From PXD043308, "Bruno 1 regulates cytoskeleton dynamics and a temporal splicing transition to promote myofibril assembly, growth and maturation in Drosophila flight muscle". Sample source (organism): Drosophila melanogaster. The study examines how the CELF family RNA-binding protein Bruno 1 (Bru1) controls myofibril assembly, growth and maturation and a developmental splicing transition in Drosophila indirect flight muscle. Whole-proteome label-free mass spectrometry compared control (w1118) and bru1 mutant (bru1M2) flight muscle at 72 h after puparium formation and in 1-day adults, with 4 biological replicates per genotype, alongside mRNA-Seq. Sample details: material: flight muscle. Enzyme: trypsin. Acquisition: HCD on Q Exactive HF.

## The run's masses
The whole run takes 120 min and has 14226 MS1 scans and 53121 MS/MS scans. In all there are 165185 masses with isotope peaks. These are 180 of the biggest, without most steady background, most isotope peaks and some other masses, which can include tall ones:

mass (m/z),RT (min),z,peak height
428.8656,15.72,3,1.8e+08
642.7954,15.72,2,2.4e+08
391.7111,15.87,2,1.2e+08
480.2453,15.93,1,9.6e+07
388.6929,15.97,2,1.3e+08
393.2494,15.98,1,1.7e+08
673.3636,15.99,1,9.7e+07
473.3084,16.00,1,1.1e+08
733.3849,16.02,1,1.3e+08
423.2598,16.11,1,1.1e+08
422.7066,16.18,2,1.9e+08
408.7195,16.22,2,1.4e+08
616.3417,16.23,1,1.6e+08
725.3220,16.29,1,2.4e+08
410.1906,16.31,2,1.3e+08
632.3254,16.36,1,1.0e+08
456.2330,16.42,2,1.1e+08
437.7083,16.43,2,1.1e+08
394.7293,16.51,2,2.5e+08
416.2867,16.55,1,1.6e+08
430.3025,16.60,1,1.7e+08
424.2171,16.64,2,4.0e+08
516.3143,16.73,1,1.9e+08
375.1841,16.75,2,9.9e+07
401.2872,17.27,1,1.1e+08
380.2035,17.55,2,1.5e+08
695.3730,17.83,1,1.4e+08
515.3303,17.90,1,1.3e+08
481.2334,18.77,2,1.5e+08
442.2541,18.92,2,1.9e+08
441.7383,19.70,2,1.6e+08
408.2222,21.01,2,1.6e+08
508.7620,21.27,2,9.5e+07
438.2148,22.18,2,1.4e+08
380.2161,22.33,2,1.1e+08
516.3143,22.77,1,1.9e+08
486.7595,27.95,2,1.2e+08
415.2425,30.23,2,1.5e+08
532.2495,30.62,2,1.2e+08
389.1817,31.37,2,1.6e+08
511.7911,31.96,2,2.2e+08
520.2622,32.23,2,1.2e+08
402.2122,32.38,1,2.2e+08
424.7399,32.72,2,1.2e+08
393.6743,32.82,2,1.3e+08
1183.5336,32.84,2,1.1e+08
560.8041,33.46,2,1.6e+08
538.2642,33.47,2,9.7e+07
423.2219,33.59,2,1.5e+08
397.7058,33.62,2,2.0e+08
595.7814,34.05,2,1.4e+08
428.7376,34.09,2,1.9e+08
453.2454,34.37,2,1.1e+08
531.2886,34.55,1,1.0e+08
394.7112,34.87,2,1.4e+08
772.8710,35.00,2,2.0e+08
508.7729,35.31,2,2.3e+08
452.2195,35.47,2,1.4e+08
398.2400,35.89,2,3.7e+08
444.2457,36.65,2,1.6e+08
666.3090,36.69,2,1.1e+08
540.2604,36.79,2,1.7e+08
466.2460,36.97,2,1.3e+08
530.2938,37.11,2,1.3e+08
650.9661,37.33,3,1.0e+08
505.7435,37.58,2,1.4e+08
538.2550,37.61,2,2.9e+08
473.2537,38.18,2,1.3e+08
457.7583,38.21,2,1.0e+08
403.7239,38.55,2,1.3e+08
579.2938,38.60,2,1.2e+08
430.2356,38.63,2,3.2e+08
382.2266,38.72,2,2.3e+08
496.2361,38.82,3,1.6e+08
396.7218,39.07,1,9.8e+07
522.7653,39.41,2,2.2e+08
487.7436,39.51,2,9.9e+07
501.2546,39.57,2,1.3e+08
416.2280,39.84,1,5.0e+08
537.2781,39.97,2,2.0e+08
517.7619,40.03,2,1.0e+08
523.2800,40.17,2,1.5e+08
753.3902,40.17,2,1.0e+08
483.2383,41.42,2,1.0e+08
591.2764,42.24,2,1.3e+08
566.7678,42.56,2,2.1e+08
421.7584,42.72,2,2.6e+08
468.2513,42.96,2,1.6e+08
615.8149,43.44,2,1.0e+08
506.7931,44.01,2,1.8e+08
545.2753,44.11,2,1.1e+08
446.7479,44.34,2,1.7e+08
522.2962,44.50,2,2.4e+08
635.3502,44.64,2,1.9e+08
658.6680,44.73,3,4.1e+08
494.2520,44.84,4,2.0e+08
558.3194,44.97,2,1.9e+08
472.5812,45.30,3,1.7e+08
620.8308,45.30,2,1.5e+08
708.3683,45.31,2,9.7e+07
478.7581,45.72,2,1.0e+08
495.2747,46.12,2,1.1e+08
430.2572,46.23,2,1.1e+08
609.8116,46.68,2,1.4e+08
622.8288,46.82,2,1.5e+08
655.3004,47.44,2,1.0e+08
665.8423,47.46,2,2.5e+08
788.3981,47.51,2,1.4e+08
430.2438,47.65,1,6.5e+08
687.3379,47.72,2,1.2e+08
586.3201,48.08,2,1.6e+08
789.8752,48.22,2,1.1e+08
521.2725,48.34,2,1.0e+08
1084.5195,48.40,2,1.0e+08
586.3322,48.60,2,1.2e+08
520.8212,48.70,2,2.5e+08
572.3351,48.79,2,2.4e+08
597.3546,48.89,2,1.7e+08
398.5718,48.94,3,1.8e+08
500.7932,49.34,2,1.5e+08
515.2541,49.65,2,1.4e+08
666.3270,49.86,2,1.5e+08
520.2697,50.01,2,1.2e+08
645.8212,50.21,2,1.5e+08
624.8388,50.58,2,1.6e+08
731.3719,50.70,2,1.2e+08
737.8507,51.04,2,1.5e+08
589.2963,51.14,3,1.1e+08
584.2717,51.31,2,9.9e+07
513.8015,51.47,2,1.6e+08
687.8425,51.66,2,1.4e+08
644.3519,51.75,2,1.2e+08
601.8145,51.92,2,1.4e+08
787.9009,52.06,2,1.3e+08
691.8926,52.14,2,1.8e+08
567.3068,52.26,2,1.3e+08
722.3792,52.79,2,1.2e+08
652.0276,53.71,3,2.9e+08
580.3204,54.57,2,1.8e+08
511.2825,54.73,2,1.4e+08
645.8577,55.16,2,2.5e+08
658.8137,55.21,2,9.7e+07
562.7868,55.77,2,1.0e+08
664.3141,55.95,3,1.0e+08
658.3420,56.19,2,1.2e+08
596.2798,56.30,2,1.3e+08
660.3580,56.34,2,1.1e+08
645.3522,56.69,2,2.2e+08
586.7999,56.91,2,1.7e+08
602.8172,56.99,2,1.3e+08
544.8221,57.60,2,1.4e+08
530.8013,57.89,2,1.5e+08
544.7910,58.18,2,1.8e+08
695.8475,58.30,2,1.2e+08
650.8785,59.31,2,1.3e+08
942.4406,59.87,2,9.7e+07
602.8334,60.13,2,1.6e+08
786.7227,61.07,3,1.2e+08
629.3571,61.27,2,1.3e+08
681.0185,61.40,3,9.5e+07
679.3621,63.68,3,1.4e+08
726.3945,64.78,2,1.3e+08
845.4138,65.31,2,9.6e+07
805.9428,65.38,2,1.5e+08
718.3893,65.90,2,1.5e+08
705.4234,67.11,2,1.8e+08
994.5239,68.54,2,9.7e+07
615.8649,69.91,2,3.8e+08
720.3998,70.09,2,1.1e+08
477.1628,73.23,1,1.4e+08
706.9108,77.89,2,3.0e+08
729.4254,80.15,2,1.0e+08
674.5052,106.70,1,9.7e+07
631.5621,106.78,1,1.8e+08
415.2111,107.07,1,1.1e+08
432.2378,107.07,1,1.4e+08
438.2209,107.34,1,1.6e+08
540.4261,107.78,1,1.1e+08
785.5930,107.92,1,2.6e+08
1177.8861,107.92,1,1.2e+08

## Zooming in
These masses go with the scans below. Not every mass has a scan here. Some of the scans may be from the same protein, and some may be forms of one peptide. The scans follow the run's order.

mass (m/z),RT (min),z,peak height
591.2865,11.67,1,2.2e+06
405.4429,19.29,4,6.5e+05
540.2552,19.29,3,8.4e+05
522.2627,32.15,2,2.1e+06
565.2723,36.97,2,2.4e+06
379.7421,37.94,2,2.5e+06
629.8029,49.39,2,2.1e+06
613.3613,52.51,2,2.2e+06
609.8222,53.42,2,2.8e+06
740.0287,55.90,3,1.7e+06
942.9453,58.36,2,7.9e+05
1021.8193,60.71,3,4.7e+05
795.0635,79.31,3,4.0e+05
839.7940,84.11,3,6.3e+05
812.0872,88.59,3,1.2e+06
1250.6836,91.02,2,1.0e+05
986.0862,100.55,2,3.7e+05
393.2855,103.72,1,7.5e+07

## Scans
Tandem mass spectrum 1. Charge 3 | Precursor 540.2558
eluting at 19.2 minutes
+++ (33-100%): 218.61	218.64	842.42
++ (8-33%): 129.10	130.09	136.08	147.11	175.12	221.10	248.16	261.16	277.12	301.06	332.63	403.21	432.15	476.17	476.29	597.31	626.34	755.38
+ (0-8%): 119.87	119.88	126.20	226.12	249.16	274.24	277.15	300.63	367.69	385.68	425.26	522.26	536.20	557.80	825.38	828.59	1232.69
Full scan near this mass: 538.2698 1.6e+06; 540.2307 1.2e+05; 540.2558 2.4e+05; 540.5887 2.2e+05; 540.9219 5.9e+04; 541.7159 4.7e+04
Putative peptide: M(ox)HNHQLSESNHLR
P(correct): 99%
Protein: Hephaestus, isoform Y (heph, A0A0B4K6W9)
Fragment annotation:
842.42  y7
175.12  y1
332.63  b5++
626.34  y5
755.38  y6
221.10  b2-CH4SO
425.26  y3
825.38  y7-NH3
536.20  b4

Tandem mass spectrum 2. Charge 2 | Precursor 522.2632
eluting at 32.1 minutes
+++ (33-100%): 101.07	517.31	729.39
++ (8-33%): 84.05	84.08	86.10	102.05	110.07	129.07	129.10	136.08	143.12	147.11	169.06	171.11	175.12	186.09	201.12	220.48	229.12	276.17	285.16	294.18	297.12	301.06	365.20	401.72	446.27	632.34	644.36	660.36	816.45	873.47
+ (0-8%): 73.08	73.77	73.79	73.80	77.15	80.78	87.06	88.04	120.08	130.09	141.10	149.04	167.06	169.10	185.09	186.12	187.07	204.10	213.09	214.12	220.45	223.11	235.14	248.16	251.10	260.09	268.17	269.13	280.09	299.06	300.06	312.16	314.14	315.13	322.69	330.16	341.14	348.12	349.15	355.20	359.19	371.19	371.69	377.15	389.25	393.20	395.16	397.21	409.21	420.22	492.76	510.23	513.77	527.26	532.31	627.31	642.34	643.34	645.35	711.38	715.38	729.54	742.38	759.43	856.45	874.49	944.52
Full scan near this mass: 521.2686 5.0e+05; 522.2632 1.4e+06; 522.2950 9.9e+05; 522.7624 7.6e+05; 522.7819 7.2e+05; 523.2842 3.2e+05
Putative peptide: EGQPDAGLTR
P(correct): 90%
Protein: Hephaestus, isoform Y (heph, A0A0B4K6W9)
Fragment annotation:
729.39  y7
517.31  y5
101.07  immonium Q
365.20  y7++
297.12  b3-H2O
84.05  immonium E-H2O
446.27  y4
175.12  y1
169.06  b2-H2O
632.34  y6
86.10  immonium L/I
276.17  y2
102.05  a1
315.13  b3
420.22  y8-H2O++
395.16  b4-NH3
88.04  immonium D
187.07  b2
389.25  y3
711.38  y7-H2O
341.14  internal-QPD

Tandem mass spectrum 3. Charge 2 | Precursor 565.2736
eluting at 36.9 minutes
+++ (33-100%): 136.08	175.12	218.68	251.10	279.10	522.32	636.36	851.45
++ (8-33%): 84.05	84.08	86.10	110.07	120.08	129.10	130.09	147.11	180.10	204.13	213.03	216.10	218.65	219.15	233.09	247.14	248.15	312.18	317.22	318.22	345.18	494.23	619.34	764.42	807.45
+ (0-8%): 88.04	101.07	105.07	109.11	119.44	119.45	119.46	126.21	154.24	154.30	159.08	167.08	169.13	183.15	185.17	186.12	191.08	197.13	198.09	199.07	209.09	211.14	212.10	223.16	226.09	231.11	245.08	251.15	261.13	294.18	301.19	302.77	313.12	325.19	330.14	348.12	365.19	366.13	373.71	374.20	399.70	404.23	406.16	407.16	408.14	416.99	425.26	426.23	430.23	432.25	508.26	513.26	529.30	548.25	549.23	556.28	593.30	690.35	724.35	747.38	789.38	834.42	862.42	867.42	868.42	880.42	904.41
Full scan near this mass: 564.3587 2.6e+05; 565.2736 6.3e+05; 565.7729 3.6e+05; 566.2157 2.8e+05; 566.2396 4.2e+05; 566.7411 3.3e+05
Putative peptide: DYSQNPLHR
P(correct): 99%
Protein: Hephaestus, isoform Y (heph, A0A0B4K6W9)
Fragment annotation:
251.10  a2
136.08  immonium Y
522.32  y4
636.36  y5
175.12  y1
279.10  b2
851.45  y7
86.10  immonium L/I
110.07  immonium H
764.42  y6
216.10  internal-SQ
312.18  y2
84.05  immonium Q-NH3
619.34  y5-NH3
101.07  immonium Q
426.23  y7++
348.12  b3-H2O
834.42  y7-NH3
198.09  internal-SQ-H2O
251.15  internal-LH
374.20  y6-NH3++
425.26  y3
212.10  internal-NP
88.04  a1
330.14  internal-SQN
183.15  internal-PL-CO
223.16  internal-LH-CO
211.14  internal-PL
366.13  b3
325.19  internal-NPL
Probably co-isolated: YDEMVEAM(ox)K, charge 2, m/z 566.24; its peaks: y1 147.11, y3 365.19, b3 408.14, y4 494.23, y5 593.30

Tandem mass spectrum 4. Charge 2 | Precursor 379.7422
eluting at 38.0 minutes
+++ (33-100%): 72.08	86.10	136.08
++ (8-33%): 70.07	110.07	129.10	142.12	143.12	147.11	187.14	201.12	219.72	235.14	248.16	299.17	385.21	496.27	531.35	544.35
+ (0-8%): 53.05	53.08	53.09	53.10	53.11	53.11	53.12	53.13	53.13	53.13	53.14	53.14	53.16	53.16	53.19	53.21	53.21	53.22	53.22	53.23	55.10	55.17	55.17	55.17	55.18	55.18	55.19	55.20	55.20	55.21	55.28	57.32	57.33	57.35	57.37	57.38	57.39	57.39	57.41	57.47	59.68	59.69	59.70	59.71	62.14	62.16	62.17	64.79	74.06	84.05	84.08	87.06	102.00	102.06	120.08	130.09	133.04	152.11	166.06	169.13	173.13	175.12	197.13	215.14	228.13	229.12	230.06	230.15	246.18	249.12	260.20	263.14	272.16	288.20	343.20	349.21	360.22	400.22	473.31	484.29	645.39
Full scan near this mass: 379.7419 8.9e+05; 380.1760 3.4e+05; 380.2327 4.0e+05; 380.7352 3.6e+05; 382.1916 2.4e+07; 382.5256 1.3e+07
Putative peptide: LTALNVK
P(correct): 99%
Protein: Hephaestus, isoform Y (heph, A0A0B4K6W9)
Fragment annotation:
86.10  immonium L/I
72.08  immonium V
147.11  y1
187.14  a2
129.10  y1-H2O
544.35  y5
299.17  internal-ALN
496.27  b5-NH3
84.08  immonium K-NH3
246.18  y2
130.09  y1-NH3
215.14  b2
360.22  y3
473.31  y4
645.39  y6
74.06  immonium T
197.13  b2-H2O
400.22  internal-TALN
343.20  y3-NH3
87.06  immonium N

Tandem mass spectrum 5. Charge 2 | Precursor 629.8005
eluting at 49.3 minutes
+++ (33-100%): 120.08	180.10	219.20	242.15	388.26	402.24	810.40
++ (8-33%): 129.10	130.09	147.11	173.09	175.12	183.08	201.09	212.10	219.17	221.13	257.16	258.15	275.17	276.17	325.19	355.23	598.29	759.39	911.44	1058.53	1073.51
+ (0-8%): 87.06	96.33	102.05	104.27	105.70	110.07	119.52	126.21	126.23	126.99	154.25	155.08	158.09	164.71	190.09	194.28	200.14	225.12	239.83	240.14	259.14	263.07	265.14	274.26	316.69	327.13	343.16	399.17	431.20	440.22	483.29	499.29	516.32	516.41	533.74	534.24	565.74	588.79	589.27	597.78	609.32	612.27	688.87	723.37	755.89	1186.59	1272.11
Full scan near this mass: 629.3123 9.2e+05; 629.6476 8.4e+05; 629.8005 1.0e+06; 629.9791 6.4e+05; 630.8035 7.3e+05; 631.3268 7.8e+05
Putative peptide: EAFTSNSFEVK
P(correct): 99%
Protein: Hephaestus, isoform Y (heph, A0A0B4K6W9)
Fragment annotation:
120.08  immonium F
810.40  y7
911.44  y8
173.09  a2
147.11  y1
201.09  b2
129.10  y1-H2O
183.08  b2-H2O
130.09  y1-NH3
1058.53  y9
723.37  y6
102.05  a1
87.06  immonium N
609.32  y5
431.20  b4-H2O

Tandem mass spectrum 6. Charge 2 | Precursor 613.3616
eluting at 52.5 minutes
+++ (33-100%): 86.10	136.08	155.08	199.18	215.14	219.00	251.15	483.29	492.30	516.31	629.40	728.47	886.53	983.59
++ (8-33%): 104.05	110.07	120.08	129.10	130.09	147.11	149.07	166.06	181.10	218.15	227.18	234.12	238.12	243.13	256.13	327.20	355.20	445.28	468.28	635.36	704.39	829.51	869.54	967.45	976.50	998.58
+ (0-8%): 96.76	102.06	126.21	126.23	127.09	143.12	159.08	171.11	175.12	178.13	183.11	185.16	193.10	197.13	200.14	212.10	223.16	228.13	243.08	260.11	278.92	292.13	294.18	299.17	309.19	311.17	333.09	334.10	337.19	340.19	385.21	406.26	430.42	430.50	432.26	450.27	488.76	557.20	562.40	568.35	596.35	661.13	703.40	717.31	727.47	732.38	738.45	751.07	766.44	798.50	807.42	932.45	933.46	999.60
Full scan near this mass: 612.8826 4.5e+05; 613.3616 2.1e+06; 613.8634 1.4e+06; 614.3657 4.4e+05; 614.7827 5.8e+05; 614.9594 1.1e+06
Putative peptide: LEPGTVLAGGIAK
P(correct): 99%
Protein: Hephaestus, isoform Y (heph, A0A0B4K6W9)
Fragment annotation:
86.10  immonium L/I
629.40  y7
215.14  a2
983.59  y11
492.30  y11++
886.53  y10
483.29  y11-H2O++
516.31  y6
728.47  y8
155.08  internal-PG
256.13  internal-PGT
243.13  b2
147.11  y1
829.51  y9
445.28  y5
129.10  y1-H2O
355.20  internal-PGTV
468.28  internal-PGTVL
130.09  y1-NH3
238.12  internal-PGT-H2O
218.15  y2
102.06  immonium E
143.12  internal-GI-CO
340.19  b3
228.13  internal-GGI
406.26  y9-H2O++
127.09  internal-PG-CO
159.08  internal-GT
200.14  y2-H2O
299.17  internal-LAGG
171.11  internal-GI

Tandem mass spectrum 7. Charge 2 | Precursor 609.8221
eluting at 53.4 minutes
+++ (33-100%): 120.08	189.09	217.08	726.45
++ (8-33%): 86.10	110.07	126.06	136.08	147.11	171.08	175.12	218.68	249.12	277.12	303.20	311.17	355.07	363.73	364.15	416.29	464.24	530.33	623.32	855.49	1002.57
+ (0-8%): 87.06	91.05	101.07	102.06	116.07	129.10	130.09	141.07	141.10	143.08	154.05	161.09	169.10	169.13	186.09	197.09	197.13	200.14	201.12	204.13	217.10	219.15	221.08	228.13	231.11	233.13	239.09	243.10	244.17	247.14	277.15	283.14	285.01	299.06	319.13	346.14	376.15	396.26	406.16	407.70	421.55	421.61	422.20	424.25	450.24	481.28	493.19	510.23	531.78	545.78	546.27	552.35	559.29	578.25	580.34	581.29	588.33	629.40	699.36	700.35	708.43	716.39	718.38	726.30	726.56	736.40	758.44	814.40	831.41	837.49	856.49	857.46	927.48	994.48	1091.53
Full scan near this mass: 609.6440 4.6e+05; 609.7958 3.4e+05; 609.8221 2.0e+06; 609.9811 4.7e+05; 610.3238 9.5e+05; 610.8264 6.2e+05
Putative peptide: SEFEPVNIGVK
P(correct): 99%
Protein: Hephaestus, isoform Y (heph, A0A0B4K6W9)
Fragment annotation:
726.45  y7
217.08  b2
120.08  immonium F
189.09  a2
86.10  immonium L/I
277.12  internal-EF
249.12  internal-EF-CO
363.73  y7++
1002.57  y9
364.15  b3
530.33  y5
855.49  y8
311.17  internal-PVN
303.20  y3
147.11  y1
416.29  y4
424.25  internal-PVNI
837.49  y8-H2O
169.13  internal-PV-CO
580.34  internal-PVNIGV
200.14  internal-NI-CO
197.13  internal-PV
129.10  y1-H2O
102.06  immonium E
130.09  y1-NH3
228.13  internal-NI
481.28  internal-PVNIG
629.40  y6
346.14  b3-H2O
493.19  b4
87.06  immonium N
Probably co-isolated: AETHALLPYDQYLHR, charge 3, m/z 609.64; its peaks: y1 175.12, b5 510.23, y4 588.33, b6 623.32, y5 716.39, b7 736.40, y6 831.41, y7 994.48, y8 1091.53

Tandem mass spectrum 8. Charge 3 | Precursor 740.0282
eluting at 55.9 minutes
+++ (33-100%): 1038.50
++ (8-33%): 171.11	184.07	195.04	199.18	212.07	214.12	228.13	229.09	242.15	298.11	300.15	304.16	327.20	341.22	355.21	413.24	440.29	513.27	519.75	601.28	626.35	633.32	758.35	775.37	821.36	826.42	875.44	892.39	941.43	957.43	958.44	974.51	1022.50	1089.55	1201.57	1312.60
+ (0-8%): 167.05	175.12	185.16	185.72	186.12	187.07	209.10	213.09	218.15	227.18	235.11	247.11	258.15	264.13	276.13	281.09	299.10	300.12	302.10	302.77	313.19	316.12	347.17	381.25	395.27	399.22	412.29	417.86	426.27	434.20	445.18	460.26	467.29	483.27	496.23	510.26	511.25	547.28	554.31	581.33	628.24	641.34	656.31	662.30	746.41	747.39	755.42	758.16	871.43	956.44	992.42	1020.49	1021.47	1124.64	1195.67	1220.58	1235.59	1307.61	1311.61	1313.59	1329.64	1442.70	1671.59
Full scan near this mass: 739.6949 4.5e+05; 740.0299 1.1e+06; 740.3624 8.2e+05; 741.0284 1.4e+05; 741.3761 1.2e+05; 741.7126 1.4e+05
Putative peptide: NNSFQALIQYPDANSAQHAK via the M+1 peak
P(correct): 99%
Protein: Hephaestus, isoform Y (heph, A0A0B4K6W9)
Fragment annotation:
1038.50  y10
1201.57  y11
229.09  b2
519.75  y10++
826.42  y8
212.07  b2-NH3
242.15  internal-IQ
941.43  y9
298.11  b3-H2O
1312.60  y12-NH3
758.35  b7-NH3
601.28  y11++
355.21  y3
199.18  internal-LI-CO
775.37  b7
316.12  b3
662.30  b6
276.13  internal-FQ
347.17  internal-FQA
1021.47  y10-NH3
313.19  internal-QAL
554.31  y5
227.18  internal-LI
213.09  internal-PD
641.34  y6
218.15  y2
1020.49  y10-H2O
1442.70  y13
483.27  y4
434.20  internal-SFQA
511.25  y10-NH3++
426.27  internal-QALI
445.18  b4-H2O
235.11  internal-SF
1311.61  y12-H2O
209.10  internal-HA
871.43  b8-NH3
656.31  y12-H2O++
299.10  b3-NH3
187.07  internal-DA

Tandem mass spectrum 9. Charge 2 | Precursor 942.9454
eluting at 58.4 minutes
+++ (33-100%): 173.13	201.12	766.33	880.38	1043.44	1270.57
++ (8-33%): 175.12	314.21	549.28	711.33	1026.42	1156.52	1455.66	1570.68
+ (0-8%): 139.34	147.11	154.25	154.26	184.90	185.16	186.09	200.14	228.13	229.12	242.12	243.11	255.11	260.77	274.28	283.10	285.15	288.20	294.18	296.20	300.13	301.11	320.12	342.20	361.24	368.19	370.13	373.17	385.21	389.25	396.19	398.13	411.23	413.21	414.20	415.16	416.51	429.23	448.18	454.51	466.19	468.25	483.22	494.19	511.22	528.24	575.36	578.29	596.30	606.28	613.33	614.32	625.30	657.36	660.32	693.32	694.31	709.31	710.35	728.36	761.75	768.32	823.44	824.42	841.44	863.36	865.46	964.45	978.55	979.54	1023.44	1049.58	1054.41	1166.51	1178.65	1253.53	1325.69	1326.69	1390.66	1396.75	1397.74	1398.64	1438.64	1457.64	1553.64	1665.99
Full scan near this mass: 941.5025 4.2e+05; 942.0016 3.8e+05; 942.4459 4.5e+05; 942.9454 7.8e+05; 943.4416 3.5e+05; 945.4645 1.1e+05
Putative peptide: SLLDGQNIYNGC(cam)C(cam)TLR via the M+1 peak
P(correct): 99%
Protein: Hephaestus, isoform Y (heph, A0A0B4K6W9)
Fragment annotation:
1043.44  y8
173.13  a2
766.33  y6
880.38  y7
1270.57  y10
201.12  b2
1156.52  y9
1455.66  y12
1570.68  y13
175.12  y1
549.28  y4
1026.42  y8-NH3
711.33  b7-NH3
314.21  b3
728.36  b7
709.31  y5
1553.64  y13-NH3
229.12  internal-LD
429.23  b4
415.16  internal-DGQN
186.09  internal-GQ
389.25  y3
301.11  internal-DGQ
710.35  b7-H2O
614.32  b6
1398.64  y11
596.30  b6-H2O
413.21  internal-GQNI
1253.53  y10-NH3
863.36  y7-NH3
200.14  internal-NI-CO
824.42  b8-NH3
841.44  b8
468.25  b5-H2O
228.13  internal-NI
414.20  internal-LDGQ
300.13  internal-GQN
288.20  y2
296.20  b3-H2O
342.20  internal-LLD

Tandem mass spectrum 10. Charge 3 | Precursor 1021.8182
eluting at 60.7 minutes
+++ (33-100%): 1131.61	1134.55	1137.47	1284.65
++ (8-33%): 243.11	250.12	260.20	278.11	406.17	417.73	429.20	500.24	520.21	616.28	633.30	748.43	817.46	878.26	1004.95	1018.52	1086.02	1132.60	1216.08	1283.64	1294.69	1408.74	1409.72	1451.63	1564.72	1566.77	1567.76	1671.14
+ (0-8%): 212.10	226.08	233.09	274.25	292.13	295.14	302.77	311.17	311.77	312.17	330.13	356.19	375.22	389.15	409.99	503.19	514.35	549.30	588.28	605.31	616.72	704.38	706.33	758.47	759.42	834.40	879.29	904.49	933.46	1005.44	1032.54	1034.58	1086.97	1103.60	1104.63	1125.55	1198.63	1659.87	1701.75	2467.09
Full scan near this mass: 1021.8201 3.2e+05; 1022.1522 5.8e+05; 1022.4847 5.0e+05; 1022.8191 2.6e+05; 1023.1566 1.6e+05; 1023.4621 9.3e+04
Putative peptide: NYQNIYPPSATLHLSNIPSSC(cam)SEDDIK
P(correct): 99%
Protein: Hephaestus, isoform Y (heph, A0A0B4K6W9)
Fragment annotation:
1134.55  y21++
1137.47  y10
633.30  b5
520.21  b4
406.17  b3
250.12  a2
616.28  b5-NH3
1216.08  y22++
1451.63  y13
278.11  b2
243.11  internal-QN
1564.72  y14
260.20  y2
1086.02  y20++
503.19  b4-NH3
375.22  y3
389.15  b3-NH3
706.33  y6
292.13  internal-YQ
356.19  internal-QNI

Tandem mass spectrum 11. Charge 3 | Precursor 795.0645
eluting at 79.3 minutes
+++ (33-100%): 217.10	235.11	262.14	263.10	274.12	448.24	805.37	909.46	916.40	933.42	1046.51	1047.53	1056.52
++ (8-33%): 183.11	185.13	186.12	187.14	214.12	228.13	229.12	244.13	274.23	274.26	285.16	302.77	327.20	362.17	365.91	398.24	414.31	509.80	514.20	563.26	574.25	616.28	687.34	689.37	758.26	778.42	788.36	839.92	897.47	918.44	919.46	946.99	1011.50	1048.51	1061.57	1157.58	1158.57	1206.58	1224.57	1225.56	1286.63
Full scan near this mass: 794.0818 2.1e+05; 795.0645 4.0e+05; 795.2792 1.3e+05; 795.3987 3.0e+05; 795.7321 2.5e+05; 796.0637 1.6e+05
Putative peptide: unknown
A peptide near this m/z would explain some peaks: DWETFMTNVAFAR, charge 2, m/z 794.37; its peaks: y7 778.42, y8 909.46, y9 1056.52, y10 1157.58, y11 1286.63

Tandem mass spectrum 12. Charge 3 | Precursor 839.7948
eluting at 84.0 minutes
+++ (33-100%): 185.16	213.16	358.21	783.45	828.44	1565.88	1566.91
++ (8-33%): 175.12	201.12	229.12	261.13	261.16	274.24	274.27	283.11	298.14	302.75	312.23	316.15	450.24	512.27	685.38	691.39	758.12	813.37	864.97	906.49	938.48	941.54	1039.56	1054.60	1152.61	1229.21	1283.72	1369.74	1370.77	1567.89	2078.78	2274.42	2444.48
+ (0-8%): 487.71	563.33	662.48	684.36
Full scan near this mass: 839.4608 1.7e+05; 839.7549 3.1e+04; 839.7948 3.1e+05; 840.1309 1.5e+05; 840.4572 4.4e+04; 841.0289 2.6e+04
Putative peptide: VIVESLM(ox)YPVSLDILHQIFQR via the M+1 peak
P(correct): 99%
Protein: Hephaestus, isoform Y (heph, A0A0B4K6W9)
Fragment annotation:
185.16  a2
213.16  b2
1565.88  y13
783.45  y13++
828.44  y6
864.97  y14++
1369.74  y11
229.12  internal-VE
1054.60  y8
312.23  b3
201.12  internal-SL
941.54  y7
175.12  y1
316.15  internal-VES
691.39  y5
938.48  y15++
1283.72  b12-CH4SO
906.49  y15-CH4SO++
1152.61  y19++
298.14  internal-VES-H2O
685.38  y11++
512.27  internal-PVSLD
261.13  internal-LM(ox)
450.24  y3
563.33  y4

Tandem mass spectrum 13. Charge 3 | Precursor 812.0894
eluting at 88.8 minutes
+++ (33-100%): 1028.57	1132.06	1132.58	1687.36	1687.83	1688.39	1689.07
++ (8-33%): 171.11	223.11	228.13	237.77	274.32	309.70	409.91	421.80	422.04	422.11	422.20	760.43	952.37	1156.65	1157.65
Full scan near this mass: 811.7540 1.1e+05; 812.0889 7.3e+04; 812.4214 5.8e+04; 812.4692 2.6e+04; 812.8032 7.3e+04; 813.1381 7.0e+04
Putative peptide: no reliable match

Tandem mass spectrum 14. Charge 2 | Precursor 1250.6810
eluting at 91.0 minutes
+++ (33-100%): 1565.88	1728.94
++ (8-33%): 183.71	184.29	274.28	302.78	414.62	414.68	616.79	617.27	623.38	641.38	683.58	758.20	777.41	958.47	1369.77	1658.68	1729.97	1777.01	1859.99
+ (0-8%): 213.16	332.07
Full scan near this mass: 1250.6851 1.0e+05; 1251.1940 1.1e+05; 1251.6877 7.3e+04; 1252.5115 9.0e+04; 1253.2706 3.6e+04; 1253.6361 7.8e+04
Putative peptide: VIVESLMYPVSLDILHQIFQR
P(correct): 90%
Protein: Hephaestus, isoform Y (heph, A0A0B4K6W9)
Fragment annotation:
1565.88  y13
1728.94  y14
1859.99  y15
1369.77  y11
641.38  b6
623.38  b6-H2O
213.16  b2

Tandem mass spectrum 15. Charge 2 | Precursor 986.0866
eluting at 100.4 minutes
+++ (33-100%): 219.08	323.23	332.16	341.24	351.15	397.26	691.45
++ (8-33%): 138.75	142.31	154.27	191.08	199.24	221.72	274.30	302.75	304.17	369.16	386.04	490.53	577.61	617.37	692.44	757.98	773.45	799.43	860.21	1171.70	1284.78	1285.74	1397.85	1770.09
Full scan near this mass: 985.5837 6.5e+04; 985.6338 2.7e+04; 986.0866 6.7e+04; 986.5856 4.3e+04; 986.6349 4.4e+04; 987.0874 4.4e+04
Putative peptide: M(ox)ALLQLLSVEEAVLALIK via the M+1 peak
P(correct): 90%
Protein: Hephaestus, isoform Y (heph, A0A0B4K6W9)
Fragment annotation:
332.16  b3
219.08  b2
304.17  a3
1284.78  y12
1397.85  y13
1171.70  y11
191.08  a2

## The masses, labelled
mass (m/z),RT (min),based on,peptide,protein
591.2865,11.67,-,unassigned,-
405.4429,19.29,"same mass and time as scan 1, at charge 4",M(ox)HNHQLSESNHLR,heph
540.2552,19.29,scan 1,M(ox)HNHQLSESNHLR,heph
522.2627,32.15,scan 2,EGQPDAGLTR,heph
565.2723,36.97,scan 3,DYSQNPLHR,heph
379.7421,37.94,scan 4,LTALNVK,heph
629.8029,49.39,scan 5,EAFTSNSFEVK,heph
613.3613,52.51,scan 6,LEPGTVLAGGIAK,heph
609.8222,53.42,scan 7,SEFEPVNIGVK,heph
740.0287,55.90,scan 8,NNSFQALIQYPDANSAQHAK via the M+1 peak,heph
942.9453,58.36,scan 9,SLLDGQNIYNGC(cam)C(cam)TLR via the M+1 peak,heph
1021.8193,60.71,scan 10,NYQNIYPPSATLHLSNIPSSC(cam)SEDDIK,heph
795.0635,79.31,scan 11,unassigned,-
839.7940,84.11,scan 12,VIVESLM(ox)YPVSLDILHQIFQR via the M+1 peak,heph
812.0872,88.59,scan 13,unassigned,-
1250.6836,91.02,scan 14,VIVESLMYPVSLDILHQIFQR,heph
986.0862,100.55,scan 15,M(ox)ALLQLLSVEEAVLALIK via the M+1 peak,heph
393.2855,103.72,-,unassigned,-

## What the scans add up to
- Scans 1, 2, 3, 4, 5, 6, 7, 8, 9, 10, 12, 14 and 15: 12 peptides of Hephaestus, isoform Y (heph, A0A0B4K6W9). These scans cover residues 18-28, 353-365, 521-541, 554-589, 595-601, 786-804, 812-849 and 860-890 of its 898 residues.